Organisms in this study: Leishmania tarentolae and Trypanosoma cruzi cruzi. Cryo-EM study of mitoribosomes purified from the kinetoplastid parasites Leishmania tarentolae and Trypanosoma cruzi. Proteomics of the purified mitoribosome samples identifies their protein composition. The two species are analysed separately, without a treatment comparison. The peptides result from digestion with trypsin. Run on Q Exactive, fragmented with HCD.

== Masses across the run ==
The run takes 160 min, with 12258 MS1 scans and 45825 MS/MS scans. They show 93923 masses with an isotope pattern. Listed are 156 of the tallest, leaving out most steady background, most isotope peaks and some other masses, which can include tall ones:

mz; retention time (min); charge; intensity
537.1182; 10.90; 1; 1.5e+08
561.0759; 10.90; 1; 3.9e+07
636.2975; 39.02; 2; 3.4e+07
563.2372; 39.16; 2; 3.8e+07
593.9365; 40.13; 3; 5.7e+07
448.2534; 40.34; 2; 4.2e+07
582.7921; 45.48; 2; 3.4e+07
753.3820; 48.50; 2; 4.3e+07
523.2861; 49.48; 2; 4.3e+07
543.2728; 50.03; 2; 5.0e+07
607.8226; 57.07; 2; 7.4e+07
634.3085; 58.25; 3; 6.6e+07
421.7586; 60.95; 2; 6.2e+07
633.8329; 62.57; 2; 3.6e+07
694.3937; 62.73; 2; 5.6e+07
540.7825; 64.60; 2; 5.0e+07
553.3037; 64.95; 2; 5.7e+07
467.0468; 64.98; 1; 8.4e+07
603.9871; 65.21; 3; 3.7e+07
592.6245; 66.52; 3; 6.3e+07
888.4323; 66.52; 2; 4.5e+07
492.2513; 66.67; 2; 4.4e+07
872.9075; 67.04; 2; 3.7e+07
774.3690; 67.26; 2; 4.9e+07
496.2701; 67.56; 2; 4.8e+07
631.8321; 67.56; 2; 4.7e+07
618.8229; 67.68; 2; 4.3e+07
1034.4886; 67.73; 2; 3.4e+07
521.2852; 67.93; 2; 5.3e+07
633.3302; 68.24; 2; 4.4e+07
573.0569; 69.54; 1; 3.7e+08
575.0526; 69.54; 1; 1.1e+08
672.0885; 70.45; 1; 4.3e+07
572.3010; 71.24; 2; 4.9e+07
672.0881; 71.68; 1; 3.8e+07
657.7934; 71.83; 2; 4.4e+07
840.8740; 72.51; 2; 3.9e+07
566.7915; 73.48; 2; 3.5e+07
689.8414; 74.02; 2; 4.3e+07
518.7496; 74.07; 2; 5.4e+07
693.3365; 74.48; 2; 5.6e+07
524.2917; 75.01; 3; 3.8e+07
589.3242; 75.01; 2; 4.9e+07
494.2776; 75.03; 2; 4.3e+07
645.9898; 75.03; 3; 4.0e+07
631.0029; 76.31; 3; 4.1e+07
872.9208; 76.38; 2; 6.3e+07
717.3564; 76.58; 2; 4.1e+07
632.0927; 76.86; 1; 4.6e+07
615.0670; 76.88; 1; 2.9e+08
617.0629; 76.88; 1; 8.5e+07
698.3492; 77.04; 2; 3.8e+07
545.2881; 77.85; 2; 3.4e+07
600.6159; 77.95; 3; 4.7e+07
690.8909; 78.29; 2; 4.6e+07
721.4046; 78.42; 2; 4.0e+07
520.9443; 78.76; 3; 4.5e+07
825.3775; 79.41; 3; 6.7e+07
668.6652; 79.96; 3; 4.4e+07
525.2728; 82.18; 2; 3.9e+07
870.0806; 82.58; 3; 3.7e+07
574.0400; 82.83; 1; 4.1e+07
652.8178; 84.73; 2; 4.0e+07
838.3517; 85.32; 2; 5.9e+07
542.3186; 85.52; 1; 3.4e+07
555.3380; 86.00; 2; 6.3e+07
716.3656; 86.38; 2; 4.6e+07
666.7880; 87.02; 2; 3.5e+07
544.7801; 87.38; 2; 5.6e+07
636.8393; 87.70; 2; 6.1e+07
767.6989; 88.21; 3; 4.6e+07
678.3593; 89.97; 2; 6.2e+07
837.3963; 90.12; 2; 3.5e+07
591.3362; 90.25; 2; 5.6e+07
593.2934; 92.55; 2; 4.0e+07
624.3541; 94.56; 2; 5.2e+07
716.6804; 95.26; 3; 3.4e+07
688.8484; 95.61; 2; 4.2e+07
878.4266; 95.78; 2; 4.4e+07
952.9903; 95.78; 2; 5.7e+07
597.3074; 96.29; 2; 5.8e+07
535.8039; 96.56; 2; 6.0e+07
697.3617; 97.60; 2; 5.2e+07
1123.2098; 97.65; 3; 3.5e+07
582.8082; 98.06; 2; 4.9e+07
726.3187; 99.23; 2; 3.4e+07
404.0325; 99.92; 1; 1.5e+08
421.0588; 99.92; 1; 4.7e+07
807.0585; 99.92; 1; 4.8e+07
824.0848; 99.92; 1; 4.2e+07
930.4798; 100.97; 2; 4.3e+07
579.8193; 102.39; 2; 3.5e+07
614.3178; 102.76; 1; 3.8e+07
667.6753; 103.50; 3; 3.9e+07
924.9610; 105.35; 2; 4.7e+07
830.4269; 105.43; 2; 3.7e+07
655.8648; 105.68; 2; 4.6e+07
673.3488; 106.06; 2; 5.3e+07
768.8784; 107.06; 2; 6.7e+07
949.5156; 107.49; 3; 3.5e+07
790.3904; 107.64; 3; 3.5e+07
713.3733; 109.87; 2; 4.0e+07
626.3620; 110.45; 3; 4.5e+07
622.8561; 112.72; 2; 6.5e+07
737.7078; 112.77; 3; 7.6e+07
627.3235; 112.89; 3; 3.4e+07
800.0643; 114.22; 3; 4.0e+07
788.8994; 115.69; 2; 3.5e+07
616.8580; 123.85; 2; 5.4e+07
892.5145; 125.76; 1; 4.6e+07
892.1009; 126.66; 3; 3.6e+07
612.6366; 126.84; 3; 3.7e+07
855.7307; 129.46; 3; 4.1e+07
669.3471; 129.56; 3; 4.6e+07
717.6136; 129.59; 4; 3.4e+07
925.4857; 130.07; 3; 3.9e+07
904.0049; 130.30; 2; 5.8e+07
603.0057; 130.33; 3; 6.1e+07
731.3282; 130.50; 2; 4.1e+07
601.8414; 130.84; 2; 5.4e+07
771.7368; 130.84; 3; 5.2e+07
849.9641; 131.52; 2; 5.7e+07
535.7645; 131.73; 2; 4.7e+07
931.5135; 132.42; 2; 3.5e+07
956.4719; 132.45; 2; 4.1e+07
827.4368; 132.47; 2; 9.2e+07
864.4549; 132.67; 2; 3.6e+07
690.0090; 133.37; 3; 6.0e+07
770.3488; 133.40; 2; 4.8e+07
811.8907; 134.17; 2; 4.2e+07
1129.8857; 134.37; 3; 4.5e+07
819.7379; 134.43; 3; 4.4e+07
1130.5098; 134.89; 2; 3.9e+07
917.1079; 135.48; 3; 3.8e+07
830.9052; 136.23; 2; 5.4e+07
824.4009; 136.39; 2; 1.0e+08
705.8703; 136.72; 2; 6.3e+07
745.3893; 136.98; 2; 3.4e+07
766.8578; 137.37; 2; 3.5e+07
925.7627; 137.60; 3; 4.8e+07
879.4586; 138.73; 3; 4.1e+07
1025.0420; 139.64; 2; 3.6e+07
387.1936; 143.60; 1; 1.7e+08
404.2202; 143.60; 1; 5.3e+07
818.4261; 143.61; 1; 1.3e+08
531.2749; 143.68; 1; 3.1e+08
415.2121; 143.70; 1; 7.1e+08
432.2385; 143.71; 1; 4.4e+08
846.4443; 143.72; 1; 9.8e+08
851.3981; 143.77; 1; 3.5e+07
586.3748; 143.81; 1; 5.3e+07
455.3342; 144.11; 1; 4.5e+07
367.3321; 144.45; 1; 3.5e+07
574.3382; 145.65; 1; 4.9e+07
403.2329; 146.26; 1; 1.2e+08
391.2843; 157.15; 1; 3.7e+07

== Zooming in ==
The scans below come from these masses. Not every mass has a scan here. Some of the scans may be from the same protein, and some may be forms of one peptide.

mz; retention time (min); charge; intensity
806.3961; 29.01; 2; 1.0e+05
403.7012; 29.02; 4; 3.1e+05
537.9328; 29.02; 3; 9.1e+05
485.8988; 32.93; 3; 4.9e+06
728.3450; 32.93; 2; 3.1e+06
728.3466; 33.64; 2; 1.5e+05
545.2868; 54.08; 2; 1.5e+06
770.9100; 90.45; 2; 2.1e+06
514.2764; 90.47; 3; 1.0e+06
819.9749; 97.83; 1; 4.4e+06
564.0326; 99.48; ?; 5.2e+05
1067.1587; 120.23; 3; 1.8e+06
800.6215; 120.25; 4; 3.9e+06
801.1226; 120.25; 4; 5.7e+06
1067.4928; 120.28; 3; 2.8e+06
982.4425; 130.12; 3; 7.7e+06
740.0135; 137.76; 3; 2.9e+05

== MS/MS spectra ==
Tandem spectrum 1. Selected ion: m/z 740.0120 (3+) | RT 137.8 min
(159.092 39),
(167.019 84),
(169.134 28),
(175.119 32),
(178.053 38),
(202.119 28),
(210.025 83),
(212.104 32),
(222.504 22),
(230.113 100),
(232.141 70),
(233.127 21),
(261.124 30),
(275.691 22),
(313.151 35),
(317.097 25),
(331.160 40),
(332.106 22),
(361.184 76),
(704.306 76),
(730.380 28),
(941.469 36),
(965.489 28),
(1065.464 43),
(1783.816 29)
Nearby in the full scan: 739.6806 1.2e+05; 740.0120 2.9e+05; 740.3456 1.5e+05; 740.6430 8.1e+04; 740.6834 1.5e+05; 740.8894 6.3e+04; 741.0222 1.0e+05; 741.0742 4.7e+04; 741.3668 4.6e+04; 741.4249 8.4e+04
Putative peptide: no confident match

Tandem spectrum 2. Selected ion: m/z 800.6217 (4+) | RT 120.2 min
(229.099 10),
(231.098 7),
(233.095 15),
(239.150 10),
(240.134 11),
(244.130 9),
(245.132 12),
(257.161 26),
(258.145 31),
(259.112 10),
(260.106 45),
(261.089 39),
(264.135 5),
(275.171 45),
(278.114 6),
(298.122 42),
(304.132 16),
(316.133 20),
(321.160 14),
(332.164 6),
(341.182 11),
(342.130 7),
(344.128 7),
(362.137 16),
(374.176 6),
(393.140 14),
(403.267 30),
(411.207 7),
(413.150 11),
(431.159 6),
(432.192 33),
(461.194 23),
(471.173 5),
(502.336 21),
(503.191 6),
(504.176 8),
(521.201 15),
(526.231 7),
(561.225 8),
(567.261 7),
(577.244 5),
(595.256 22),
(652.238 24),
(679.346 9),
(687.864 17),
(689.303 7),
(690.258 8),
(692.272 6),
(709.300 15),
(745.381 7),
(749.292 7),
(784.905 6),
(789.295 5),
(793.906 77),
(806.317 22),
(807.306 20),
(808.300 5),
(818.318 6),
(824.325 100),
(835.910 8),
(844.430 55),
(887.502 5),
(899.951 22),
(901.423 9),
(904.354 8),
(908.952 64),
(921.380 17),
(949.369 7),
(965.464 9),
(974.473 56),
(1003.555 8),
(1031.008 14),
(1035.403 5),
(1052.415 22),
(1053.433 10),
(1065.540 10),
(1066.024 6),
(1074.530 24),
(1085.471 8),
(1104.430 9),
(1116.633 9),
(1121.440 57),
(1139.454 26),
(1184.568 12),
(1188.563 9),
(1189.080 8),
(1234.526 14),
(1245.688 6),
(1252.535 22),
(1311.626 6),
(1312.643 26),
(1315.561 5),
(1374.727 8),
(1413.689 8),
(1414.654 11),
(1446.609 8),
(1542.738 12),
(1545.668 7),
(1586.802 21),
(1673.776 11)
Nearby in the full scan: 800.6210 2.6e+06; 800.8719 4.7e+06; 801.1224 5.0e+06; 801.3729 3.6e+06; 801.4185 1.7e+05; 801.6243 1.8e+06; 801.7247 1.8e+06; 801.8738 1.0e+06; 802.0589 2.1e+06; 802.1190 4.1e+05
Putative peptide: TAMQYNDPMSLMETPDEELSREEVKQK - 0.99
From: Mitochondrial small ribosomal subunit Rsm22 (LtaPh_2403200, A0A640KIN5)
Peak labels: 275.171 is y2; 403.267 is y3; 502.336 is y4; 1003.555 is y8; 1116.633 is y9; 1245.688 is y10; 1374.727 is y11; 687.864 is y11++; 745.381 is y12++; 1586.802 is y13; 793.906 is y13++; 844.430 is y14++; 908.952 is y15++; 974.473 is y16++; 1031.008 is y17++; 1074.530 is y18++; 304.132 is b3; 432.192 is b4; 595.256 is b5; 709.300 is b6; 824.325 is b7; 921.380 is b8; 1052.415 is b9; 1139.454 is b10; 1252.535 is b11; 257.161 is y2-H2O; 258.145 is y2-NH3; 679.346 is y11-NH3++; 784.905 is y13-H2O++; 835.910 is y14-NH3++; 899.951 is y15-H2O++; 965.464 is y16-H2O++; 1066.024 is y18-NH3++; 577.244 is b5-H2O; 692.272 is b6-NH3; 806.317 is b7-H2O; 807.306 is b7-NH3; 904.354 is b8-NH3; 1035.403 is b9-NH3; 1121.440 is b10-H2O; 1234.526 is b11-H2O; 567.261 is a5; 229.099 is internal PM; 231.098 is internal ET; 233.095 is internal ME-CO; 245.132 is internal LM; 260.106 is internal MQ; 261.089 is internal ME; 278.114 is internal YN; 298.122 is internal PMS-H2O; 316.133 is internal PMS; 332.164 is internal MSL; 342.130 is internal PDE; 344.128 is internal DPM; 362.137 is internal MET; 374.176 is internal LME; 393.140 is internal YND; 431.159 is internal DPMS; 471.173 is internal PDEE; 521.201 is internal QYND; 689.303 is internal PMSLME

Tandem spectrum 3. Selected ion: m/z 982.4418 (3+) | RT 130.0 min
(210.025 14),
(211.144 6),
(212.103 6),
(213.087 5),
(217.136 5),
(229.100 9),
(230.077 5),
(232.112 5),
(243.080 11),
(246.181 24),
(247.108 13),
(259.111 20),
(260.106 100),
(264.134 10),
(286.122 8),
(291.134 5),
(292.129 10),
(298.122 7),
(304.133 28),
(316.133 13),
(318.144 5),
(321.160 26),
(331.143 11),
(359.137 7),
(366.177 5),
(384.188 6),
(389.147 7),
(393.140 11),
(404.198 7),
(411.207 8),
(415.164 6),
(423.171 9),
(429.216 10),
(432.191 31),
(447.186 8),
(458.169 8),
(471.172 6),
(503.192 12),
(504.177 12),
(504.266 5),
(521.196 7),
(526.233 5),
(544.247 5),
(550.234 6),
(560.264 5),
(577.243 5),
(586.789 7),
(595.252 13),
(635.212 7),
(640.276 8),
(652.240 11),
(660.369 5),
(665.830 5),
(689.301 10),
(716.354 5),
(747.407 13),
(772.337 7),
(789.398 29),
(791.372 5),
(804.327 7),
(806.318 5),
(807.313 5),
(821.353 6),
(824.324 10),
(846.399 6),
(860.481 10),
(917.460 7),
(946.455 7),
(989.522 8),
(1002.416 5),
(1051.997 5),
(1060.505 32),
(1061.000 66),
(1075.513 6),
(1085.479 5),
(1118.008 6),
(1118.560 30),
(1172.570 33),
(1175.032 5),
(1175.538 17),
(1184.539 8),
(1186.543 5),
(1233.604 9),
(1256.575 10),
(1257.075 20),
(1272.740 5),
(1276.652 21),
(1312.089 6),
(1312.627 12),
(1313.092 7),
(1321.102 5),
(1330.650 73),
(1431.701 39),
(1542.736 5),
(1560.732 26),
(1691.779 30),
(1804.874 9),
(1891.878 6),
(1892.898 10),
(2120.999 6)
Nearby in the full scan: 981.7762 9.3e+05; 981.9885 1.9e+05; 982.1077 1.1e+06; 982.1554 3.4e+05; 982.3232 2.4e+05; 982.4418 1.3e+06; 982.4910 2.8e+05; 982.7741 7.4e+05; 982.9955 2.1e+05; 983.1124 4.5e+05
Putative peptide: TAMQYNDPMSLMETPDEELSREEVK with an M+2 precursor - 0.99
From: Mitochondrial small ribosomal subunit Rsm22 (LtaPh_2403200, A0A640KIN5)
Peak labels: 246.181 is y2; 504.266 is y4; 660.369 is y5; 747.407 is y6; 860.481 is y7; 989.522 is y8; 1118.560 is y9; 1233.604 is y10; 1330.650 is y11; 665.830 is y11++; 1431.701 is y12; 716.354 is y12++; 1560.732 is y13; 1691.779 is y14; 846.399 is y14++; 1804.874 is y15; 1891.878 is y16; 946.455 is y16++; 1060.505 is y18++; 1118.008 is y19++; 1175.032 is y20++; 1256.575 is y21++; 304.133 is b3; 432.191 is b4; 595.252 is b5; 824.324 is b7; 1312.627 is y11-H2O; 1542.736 is y13-H2O; 1051.997 is y18-NH3++; 1312.089 is y22-NH3++; 286.122 is b3-H2O; 415.164 is b4-NH3; 577.243 is b5-H2O; 806.318 is b7-H2O; 807.313 is b7-NH3; 404.198 is a4; 213.087 is internal DP; 229.100 is internal PM; 230.077 is internal ND; 232.112 is internal MQ-CO; 260.106 is internal MQ; 264.134 is internal QY-CO; 292.129 is internal QY; 298.122 is internal PMS-H2O; 316.133 is internal PMS; 331.143 is internal AMQ; 393.140 is internal YND; 423.171 is internal MQY; 429.216 is internal PMSL; 458.169 is internal NDPM; 471.172 is internal PDEE; 521.196 is internal QYND; 689.301 is internal PMSLME; 1061.000 is y18++ iso1; 1175.538 is y20++ iso1; 1257.075 is y21++ iso1

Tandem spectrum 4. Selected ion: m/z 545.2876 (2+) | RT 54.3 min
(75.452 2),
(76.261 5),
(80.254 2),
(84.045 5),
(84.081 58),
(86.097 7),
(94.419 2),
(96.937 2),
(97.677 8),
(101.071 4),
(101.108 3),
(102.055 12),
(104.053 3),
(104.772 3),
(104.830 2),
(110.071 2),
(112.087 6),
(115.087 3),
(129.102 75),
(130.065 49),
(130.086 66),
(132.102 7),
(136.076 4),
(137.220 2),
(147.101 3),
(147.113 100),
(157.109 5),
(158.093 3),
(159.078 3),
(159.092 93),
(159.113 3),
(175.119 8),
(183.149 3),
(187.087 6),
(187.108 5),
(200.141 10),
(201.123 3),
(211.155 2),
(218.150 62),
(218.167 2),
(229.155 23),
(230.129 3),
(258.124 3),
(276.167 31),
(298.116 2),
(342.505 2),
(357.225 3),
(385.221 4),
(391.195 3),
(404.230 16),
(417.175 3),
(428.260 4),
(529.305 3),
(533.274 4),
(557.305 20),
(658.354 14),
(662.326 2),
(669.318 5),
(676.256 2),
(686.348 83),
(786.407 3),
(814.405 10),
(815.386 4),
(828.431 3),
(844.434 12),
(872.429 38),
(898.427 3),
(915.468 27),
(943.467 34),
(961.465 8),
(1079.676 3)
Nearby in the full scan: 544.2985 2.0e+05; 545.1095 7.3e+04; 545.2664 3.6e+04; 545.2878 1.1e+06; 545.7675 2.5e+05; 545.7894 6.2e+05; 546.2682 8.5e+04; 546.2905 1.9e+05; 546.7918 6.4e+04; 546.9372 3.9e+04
Putative peptide: RISAEEWAK - 0.99
From: Mitochondrial small ribosomal subunit Rsm22 (LtaPh_2403200, A0A640KIN5)
Peak labels: 147.113 is y1; 218.150 is y2; 404.230 is y3; 533.274 is y4; 357.225 is b3; 428.260 is b4; 557.305 is b5; 686.348 is b6; 872.429 is b7; 943.467 is b8; 129.102 is y1-H2O; 130.086 is y1-NH3; 200.141 is y2-H2O; 201.123 is y2-NH3; 669.318 is b6-NH3; 658.354 is a6; 844.434 is a7; 915.468 is a8; 159.078 is internal SA; 230.129 is internal WA-CO; 258.124 is internal WA; 84.045 is imm(E-H2O); 84.081 is imm(K-NH3); 86.097 is imm(L/I); 101.108 is imm(K); 102.055 is imm(E); 112.087 is imm(R-NH3); 159.092 is imm(W)

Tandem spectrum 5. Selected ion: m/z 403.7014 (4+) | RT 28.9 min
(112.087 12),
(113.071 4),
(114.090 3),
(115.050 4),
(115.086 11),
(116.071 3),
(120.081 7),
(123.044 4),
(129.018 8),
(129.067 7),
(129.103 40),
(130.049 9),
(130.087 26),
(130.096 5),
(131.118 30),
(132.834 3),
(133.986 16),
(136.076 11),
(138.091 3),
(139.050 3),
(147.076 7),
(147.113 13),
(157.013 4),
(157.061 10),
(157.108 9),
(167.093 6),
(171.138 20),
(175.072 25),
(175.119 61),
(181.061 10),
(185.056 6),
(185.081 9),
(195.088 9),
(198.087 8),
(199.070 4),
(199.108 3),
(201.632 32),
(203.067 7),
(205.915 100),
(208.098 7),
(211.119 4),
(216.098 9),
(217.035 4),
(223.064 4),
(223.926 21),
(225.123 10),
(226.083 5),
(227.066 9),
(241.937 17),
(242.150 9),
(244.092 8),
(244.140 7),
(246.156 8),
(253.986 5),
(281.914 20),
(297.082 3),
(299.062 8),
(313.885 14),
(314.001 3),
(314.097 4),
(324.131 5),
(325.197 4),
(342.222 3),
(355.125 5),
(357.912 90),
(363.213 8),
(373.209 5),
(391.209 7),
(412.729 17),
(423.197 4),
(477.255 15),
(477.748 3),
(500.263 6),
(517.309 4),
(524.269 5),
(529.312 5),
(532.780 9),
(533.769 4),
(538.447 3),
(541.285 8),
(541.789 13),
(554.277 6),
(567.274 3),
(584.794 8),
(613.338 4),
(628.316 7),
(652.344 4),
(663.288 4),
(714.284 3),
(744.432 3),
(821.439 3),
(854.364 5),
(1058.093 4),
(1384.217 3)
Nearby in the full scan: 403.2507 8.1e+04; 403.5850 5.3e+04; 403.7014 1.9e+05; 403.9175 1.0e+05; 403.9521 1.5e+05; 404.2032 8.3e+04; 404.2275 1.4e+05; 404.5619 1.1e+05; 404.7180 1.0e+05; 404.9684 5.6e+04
Putative peptide: IQDSSQEGHIDARR - 0.99
From: Mitochondrial small ribosomal subunit Rsm22 (LtaPh_2403200, A0A640KIN5)
Peak labels: 175.119 is y1; 201.632 is y3++; 412.729 is y7++; 477.255 is y8++; 541.285 is y9++; 584.794 is y10++; 628.316 is y11++; 242.150 is b2; 157.108 is y1-H2O; 500.263 is y4-NH3; 613.338 is y5-NH3; 225.123 is b2-NH3; 112.087 is imm(R-NH3)

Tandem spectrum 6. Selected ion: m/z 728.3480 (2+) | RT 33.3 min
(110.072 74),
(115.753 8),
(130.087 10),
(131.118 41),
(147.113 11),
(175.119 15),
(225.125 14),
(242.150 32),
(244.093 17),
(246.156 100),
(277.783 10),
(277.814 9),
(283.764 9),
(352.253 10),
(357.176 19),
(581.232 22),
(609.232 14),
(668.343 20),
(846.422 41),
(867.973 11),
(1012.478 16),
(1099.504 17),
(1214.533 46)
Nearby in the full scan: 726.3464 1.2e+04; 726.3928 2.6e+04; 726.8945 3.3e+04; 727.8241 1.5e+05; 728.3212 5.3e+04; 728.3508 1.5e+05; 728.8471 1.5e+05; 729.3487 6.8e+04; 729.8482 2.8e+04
Putative peptide: IQDSSQEGHIDAR - 0.99
From: Mitochondrial small ribosomal subunit Rsm22 (LtaPh_2403200, A0A640KIN5)
Peak labels: 175.119 is y1; 246.156 is y2; 668.343 is y6; 1012.478 is y9; 1099.504 is y10; 1214.533 is y11; 242.150 is b2; 357.176 is b3; 225.125 is b2-NH3; 244.093 is internal QD; 110.072 is imm(H)

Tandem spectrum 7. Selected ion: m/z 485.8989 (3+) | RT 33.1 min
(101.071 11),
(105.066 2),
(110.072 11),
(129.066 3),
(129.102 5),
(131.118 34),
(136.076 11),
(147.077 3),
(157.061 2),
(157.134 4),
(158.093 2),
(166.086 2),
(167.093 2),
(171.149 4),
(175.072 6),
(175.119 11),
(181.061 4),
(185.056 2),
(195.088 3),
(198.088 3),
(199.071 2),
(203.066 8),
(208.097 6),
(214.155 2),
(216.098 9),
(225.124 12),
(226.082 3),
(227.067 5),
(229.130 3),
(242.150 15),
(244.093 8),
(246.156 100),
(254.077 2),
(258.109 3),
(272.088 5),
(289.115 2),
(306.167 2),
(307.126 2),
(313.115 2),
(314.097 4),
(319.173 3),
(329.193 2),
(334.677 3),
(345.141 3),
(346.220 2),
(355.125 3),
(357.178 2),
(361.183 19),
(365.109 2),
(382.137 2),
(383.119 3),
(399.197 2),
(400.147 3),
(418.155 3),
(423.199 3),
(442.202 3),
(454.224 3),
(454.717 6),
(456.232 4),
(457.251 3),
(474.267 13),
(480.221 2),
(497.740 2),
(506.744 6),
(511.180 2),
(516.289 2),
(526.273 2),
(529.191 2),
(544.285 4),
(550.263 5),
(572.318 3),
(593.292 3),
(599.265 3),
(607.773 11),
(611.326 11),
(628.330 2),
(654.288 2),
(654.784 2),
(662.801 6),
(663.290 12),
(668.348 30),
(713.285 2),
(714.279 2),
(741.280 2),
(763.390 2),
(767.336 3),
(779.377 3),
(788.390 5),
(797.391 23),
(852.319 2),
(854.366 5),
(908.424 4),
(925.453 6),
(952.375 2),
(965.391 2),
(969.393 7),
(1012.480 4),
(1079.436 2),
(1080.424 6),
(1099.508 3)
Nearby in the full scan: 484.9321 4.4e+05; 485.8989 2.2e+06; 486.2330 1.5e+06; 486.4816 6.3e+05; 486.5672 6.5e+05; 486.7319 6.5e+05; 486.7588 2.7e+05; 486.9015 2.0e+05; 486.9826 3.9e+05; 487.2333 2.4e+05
Same neutral mass as scan 6, in a different charge state and at about the same time. Recurring here: that scan's b2, b3, y1, y2, y6, y9 and y10.
Putative peptide: IQDSSQEGHIDAR - 0.99
From: Mitochondrial small ribosomal subunit Rsm22 (LtaPh_2403200, A0A640KIN5)
Peak labels: 175.119 is y1; 246.156 is y2; 361.183 is y3; 474.267 is y4; 611.326 is y5; 306.167 is y5++; 668.348 is y6; 334.677 is y6++; 797.391 is y7; 399.197 is y7++; 925.453 is y8; 1012.480 is y9; 506.744 is y9++; 1099.508 is y10; 550.263 is y10++; 607.773 is y11++; 242.150 is b2; 357.178 is b3; 158.093 is y1-NH3; 229.130 is y2-NH3; 779.377 is y7-H2O; 908.424 is y8-NH3; 454.224 is y8-H2O++; 454.717 is y8-NH3++; 497.740 is y9-H2O++; 599.265 is y11-NH3++; 662.801 is y12-H2O++; 663.290 is y12-NH3++; 225.124 is b2-NH3; 965.391 is b9-NH3; 214.155 is a2; 480.221 is parent-NH3+++; 147.077 is internal SS-CO; 157.061 is internal SS-H2O; 167.093 is internal GH-CO; 175.072 is internal SS; 185.056 is internal DS-H2O; 195.088 is internal GH; 198.088 is internal SQ-H2O; 203.066 is internal DS; 216.098 is internal SQ; 244.093 is internal QD; 258.109 is internal QE; 345.141 is internal SQE; 418.155 is internal QDSS; 423.199 is internal GHID; 101.071 is imm(Q); 110.072 is imm(H)
Looks chimeric with: RATQSYNNNMGLHHSGR (4+, m/z 486.48): 319.173 is y3; 329.193 is b3; 456.232 is y4; 457.251 is b4; 544.285 is b5; 593.292 is y5

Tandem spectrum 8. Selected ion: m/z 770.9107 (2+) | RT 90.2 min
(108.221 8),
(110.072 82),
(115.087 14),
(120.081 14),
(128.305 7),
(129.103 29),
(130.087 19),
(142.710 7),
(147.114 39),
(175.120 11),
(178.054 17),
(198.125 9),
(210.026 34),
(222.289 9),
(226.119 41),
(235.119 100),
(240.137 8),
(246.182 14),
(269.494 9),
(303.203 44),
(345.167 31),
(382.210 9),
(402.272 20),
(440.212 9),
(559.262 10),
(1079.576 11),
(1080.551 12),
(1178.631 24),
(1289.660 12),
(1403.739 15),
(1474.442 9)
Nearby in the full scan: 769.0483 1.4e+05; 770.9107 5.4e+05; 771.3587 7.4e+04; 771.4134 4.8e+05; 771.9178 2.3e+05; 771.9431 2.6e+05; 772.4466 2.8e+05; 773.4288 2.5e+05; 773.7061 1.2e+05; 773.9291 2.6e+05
Putative peptide: HPQVDFSNTLVGVK - 0.99
From: Mitochondrial small ribosomal subunit Rsm22 (LtaPh_2403200, A0A640KIN5)
Peak labels: 147.114 is y1; 246.182 is y2; 303.203 is y3; 402.272 is y4; 1079.576 is y10; 1178.631 is y11; 235.119 is b2; 129.103 is y1-H2O; 130.087 is y1-NH3; 345.167 is b3-H2O; 559.262 is b5-H2O; 198.125 is internal PQ-CO; 226.119 is internal PQ; 440.212 is internal PQVD; 110.072 is imm(H); 120.081 is imm(F)

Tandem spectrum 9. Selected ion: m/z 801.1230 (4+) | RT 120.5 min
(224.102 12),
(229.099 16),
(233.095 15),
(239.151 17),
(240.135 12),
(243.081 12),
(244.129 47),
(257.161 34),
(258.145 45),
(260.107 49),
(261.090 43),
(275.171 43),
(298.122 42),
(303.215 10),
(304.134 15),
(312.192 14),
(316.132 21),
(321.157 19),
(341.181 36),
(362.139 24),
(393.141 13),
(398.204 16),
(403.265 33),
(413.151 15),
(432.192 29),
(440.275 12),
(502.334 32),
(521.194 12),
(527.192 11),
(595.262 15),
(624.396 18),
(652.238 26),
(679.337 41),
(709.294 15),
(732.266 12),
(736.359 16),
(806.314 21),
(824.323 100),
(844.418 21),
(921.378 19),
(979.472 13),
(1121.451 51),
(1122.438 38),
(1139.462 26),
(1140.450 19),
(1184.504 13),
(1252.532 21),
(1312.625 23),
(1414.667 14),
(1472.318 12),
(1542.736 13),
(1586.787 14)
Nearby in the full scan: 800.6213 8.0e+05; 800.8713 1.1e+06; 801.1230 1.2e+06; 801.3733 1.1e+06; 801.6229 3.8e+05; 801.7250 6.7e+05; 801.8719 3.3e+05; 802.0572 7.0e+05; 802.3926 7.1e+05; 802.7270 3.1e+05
Putative peptide: TAMQYNDPMSLMETPDEELSREEVKQK with an M+2 precursor - 0.99
From: Mitochondrial small ribosomal subunit Rsm22 (LtaPh_2403200, A0A640KIN5)
Peak labels: 275.171 is y2; 403.265 is y3; 502.334 is y4; 1586.787 is y13; 844.418 is y14++; 304.134 is b3; 432.192 is b4; 595.262 is b5; 709.294 is b6; 824.323 is b7; 921.378 is b8; 1139.462 is b10; 1252.532 is b11; 257.161 is y2-H2O; 258.145 is y2-NH3; 806.314 is b7-H2O; 1121.451 is b10-H2O; 1122.438 is b10-NH3; 229.099 is internal PM; 233.095 is internal ME-CO; 243.081 is internal ME-H2O; 260.107 is internal MQ; 261.090 is internal ME; 298.122 is internal PMS-H2O; 316.132 is internal PMS; 362.139 is internal MET; 393.141 is internal YND

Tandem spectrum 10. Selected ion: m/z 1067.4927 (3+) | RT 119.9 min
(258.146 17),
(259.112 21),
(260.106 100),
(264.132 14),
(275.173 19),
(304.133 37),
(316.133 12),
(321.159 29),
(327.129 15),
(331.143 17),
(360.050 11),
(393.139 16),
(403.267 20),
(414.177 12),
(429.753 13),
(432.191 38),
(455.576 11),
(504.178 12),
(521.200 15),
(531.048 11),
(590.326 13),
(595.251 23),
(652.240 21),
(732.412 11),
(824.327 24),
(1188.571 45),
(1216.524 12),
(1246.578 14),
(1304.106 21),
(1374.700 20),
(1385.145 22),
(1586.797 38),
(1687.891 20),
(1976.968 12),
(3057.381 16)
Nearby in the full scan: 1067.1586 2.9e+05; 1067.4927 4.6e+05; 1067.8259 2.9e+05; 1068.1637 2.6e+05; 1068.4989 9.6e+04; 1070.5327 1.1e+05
Putative peptide: TAMQYNDPMSLMETPDEELSREEVKQK with an M+1 precursor - 0.90
From: Mitochondrial small ribosomal subunit Rsm22 (LtaPh_2403200, A0A640KIN5)
Peak labels: 275.173 is y2; 403.267 is y3; 1374.700 is y11; 1586.797 is y13; 1188.571 is y20++; 304.133 is b3; 432.191 is b4; 595.251 is b5; 824.327 is b7; 258.146 is y2-NH3; 414.177 is b4-H2O; 316.133 is internal PMS; 327.129 is internal NDP; 331.143 is internal AMQ; 393.139 is internal YND; 521.200 is internal QYND

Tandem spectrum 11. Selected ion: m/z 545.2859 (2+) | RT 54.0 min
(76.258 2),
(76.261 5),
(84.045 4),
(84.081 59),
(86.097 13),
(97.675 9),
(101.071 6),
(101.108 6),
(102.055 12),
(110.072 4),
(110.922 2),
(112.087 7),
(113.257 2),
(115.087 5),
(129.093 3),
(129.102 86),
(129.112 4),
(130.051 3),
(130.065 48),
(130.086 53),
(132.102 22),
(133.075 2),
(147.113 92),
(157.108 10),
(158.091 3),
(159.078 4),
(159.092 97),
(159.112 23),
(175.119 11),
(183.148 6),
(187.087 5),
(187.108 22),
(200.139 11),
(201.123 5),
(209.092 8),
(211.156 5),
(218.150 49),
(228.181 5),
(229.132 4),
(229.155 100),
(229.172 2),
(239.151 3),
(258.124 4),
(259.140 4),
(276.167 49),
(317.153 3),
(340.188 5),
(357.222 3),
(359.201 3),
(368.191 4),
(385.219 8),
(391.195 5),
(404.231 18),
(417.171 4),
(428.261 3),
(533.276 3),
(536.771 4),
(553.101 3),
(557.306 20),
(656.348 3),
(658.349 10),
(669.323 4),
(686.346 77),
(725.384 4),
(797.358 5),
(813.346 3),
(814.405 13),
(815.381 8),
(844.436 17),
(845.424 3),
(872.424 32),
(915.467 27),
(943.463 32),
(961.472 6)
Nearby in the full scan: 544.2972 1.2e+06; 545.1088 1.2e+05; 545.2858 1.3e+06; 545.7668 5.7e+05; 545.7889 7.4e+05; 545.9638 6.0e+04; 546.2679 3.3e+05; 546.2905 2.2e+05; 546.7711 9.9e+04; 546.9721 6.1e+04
The same precursor as scan 4 and at about the same time. The peaks in common include that scan's b5, b6, b7, b8, y1, y2, y3 and y4.
Putative peptide: RISAEEWAK - 0.98
From: Mitochondrial small ribosomal subunit Rsm22 (LtaPh_2403200, A0A640KIN5)
Peak labels: 147.113 is y1; 218.150 is y2; 404.231 is y3; 533.276 is y4; 357.222 is b3; 428.261 is b4; 557.306 is b5; 686.346 is b6; 872.424 is b7; 943.463 is b8; 129.102 is y1-H2O; 130.086 is y1-NH3; 200.139 is y2-H2O; 201.123 is y2-NH3; 915.467 is y8-H2O; 669.323 is b6-NH3; 129.112 is a1; 658.349 is a6; 844.436 is a7; 536.771 is parent-NH3++; 258.124 is internal WA; 84.045 is imm(E-H2O); 84.081 is imm(K-NH3); 86.097 is imm(L/I); 101.108 is imm(K); 102.055 is imm(E); 112.087 is imm(R-NH3); 159.092 is imm(W)

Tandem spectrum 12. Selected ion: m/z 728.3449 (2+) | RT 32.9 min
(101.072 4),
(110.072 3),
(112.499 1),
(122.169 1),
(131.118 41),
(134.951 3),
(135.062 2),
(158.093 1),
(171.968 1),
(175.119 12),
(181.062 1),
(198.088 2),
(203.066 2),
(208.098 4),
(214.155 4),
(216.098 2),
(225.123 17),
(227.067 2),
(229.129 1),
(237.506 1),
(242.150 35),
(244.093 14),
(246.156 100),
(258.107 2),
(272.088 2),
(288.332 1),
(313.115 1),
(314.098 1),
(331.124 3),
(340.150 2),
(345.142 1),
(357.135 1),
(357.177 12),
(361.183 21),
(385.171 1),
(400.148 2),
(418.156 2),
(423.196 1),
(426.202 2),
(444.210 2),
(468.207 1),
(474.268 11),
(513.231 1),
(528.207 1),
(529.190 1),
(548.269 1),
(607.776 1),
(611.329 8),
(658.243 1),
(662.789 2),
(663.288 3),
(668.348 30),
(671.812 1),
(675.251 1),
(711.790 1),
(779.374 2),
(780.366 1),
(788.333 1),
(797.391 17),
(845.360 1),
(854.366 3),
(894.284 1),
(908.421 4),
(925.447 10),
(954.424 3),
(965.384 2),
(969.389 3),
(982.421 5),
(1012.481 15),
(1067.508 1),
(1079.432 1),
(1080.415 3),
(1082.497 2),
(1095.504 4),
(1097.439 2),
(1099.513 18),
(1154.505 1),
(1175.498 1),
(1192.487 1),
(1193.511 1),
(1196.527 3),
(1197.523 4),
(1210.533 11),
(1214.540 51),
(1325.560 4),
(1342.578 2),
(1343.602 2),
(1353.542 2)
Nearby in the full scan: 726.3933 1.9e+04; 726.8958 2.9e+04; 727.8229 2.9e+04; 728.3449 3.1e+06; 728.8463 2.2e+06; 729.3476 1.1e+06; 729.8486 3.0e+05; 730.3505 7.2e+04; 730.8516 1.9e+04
The same neutral mass as scan 7, at another charge and at about the same time. The peaks in common include that scan's y4, y5, y6, y7, y8, y9, y10 and y11++.
Putative peptide: IQDSSQEGHIDAR - 0.99
From: Mitochondrial small ribosomal subunit Rsm22 (LtaPh_2403200, A0A640KIN5)
Peak labels: 175.119 is y1; 246.156 is y2; 361.183 is y3; 474.268 is y4; 611.329 is y5; 668.348 is y6; 797.391 is y7; 925.447 is y8; 1012.481 is y9; 1099.513 is y10; 1214.540 is y11; 607.776 is y11++; 242.150 is b2; 357.177 is b3; 444.210 is b4; 845.360 is b8; 982.421 is b9; 1095.504 is b10; 1210.533 is b11; 158.093 is y1-NH3; 229.129 is y2-NH3; 779.374 is y7-H2O; 780.366 is y7-NH3; 908.421 is y8-NH3; 1082.497 is y10-NH3; 1196.527 is y11-H2O; 1197.523 is y11-NH3; 1325.560 is y12-NH3; 663.288 is y12-NH3++; 225.123 is b2-NH3; 340.150 is b3-NH3; 426.202 is b4-H2O; 513.231 is b5-H2O; 1193.511 is b11-NH3; 214.155 is a2; 954.424 is a9; 1067.508 is a10; 198.088 is internal SQ-H2O; 203.066 is internal DS; 216.098 is internal SQ; 244.093 is internal QD; 258.107 is internal QE; 313.115 is internal QDS-H2O; 331.124 is internal QDS; 345.142 is internal SQE; 418.156 is internal QDSS; 423.196 is internal GHID; 101.072 is imm(Q); 110.072 is imm(H)

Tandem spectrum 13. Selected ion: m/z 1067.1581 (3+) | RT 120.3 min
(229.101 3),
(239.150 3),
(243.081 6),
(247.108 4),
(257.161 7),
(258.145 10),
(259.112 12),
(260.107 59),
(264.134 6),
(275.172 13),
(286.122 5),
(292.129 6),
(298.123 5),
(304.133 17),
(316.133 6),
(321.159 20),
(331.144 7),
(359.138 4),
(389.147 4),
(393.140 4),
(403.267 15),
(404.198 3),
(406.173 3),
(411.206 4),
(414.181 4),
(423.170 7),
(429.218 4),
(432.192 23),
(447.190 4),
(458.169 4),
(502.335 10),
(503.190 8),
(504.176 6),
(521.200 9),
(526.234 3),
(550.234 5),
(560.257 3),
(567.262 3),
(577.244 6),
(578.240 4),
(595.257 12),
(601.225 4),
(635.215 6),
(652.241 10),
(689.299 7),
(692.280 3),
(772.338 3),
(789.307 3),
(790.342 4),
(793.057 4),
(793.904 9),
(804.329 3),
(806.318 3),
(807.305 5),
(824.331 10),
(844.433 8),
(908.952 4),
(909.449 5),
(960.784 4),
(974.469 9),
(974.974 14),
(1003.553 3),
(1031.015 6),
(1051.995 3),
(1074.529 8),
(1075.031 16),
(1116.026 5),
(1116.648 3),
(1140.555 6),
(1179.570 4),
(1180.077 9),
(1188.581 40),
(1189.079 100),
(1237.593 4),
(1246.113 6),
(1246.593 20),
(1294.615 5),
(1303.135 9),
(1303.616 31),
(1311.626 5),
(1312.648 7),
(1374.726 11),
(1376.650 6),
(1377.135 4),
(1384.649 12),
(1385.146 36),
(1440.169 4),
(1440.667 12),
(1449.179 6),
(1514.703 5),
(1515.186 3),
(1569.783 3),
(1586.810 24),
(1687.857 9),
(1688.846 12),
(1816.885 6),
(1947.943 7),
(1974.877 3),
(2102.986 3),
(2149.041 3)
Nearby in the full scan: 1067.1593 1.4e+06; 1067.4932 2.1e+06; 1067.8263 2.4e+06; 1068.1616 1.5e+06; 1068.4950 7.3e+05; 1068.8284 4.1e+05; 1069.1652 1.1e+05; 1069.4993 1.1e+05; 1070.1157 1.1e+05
The same neutral mass as scan 2, at another charge and at about the same time. Recurring here: that scan's y11, y13, y13++, y14++, y15++, y16++, y17++ and y18++.
Putative peptide: TAMQYNDPMSLMETPDEELSREEVKQK - 0.99
From: Mitochondrial small ribosomal subunit Rsm22 (LtaPh_2403200, A0A640KIN5)
Peak labels: 275.172 is y2; 403.267 is y3; 502.335 is y4; 1003.553 is y8; 1116.648 is y9; 1374.726 is y11; 1586.810 is y13; 793.904 is y13++; 1687.857 is y14; 844.433 is y14++; 1816.885 is y15; 908.952 is y15++; 1947.943 is y16; 974.469 is y16++; 1031.015 is y17++; 1074.529 is y18++; 1188.581 is y20++; 1384.649 is y23++; 304.133 is b3; 432.192 is b4; 595.257 is b5; 824.331 is b7; 257.161 is y2-H2O; 258.145 is y2-NH3; 1569.783 is y13-NH3; 1179.570 is y20-H2O++; 1180.077 is y20-NH3++; 1237.593 is y21-NH3++; 1294.615 is y22-NH3++; 1440.169 is y24-NH3++; 286.122 is b3-H2O; 414.181 is b4-H2O; 577.244 is b5-H2O; 692.280 is b6-NH3; 806.318 is b7-H2O; 807.305 is b7-NH3; 404.198 is a4; 567.262 is a5; 298.123 is internal PMS-H2O; 316.133 is internal PMS; 331.144 is internal AMQ; 393.140 is internal YND; 406.173 is internal QYN; 423.170 is internal MQY; 429.218 is internal PMSL; 458.169 is internal NDPM; 521.200 is internal QYND; 560.257 is internal PMSLM; 689.299 is internal PMSLME; 909.449 is y15++ iso1; 974.974 is y16++ iso1; 1075.031 is y18++ iso1; 1189.079 is y20++ iso1; 1385.146 is y23++ iso1; 1440.667 is y24-NH3++ iso1; 1688.846 is y14 iso1

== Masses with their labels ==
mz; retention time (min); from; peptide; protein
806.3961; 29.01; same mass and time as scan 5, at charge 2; IQDSSQEGHIDARR; Mitochondrial small ribosomal subunit Rsm22 (A0A640KIN5)
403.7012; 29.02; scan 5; IQDSSQEGHIDARR; Mitochondrial small ribosomal subunit Rsm22 (A0A640KIN5)
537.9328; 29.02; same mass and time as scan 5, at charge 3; IQDSSQEGHIDARR; Mitochondrial small ribosomal subunit Rsm22 (A0A640KIN5)
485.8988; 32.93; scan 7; IQDSSQEGHIDAR; Mitochondrial small ribosomal subunit Rsm22 (A0A640KIN5)
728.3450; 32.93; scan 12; IQDSSQEGHIDAR; Mitochondrial small ribosomal subunit Rsm22 (A0A640KIN5)
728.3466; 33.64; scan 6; IQDSSQEGHIDAR; Mitochondrial small ribosomal subunit Rsm22 (A0A640KIN5)
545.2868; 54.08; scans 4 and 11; RISAEEWAK; Mitochondrial small ribosomal subunit Rsm22 (A0A640KIN5)
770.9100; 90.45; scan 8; HPQVDFSNTLVGVK; Mitochondrial small ribosomal subunit Rsm22 (A0A640KIN5)
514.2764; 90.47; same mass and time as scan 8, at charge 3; HPQVDFSNTLVGVK; Mitochondrial small ribosomal subunit Rsm22 (A0A640KIN5)
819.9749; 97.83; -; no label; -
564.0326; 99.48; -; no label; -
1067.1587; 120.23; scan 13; TAMQYNDPMSLMETPDEELSREEVKQK; Mitochondrial small ribosomal subunit Rsm22 (A0A640KIN5)
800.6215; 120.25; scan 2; TAMQYNDPMSLMETPDEELSREEVKQK; Mitochondrial small ribosomal subunit Rsm22 (A0A640KIN5)
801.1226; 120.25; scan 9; TAMQYNDPMSLMETPDEELSREEVKQK with an M+2 precursor; Mitochondrial small ribosomal subunit Rsm22 (A0A640KIN5)
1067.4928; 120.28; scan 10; TAMQYNDPMSLMETPDEELSREEVKQK with an M+1 precursor; Mitochondrial small ribosomal subunit Rsm22 (A0A640KIN5)
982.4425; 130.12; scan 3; TAMQYNDPMSLMETPDEELSREEVK with an M+2 precursor; Mitochondrial small ribosomal subunit Rsm22 (A0A640KIN5)
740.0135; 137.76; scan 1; no label; -

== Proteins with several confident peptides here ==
- Scans 2, 3, 4, 5, 6, 7, 8, 9, 10, 11, 12 and 13: 6 peptides of Mitochondrial small ribosomal subunit Rsm22 (LtaPh_2403200, A0A640KIN5). These scans cover residues 900-913, 920-946 and 971-993 of its 1040 residues.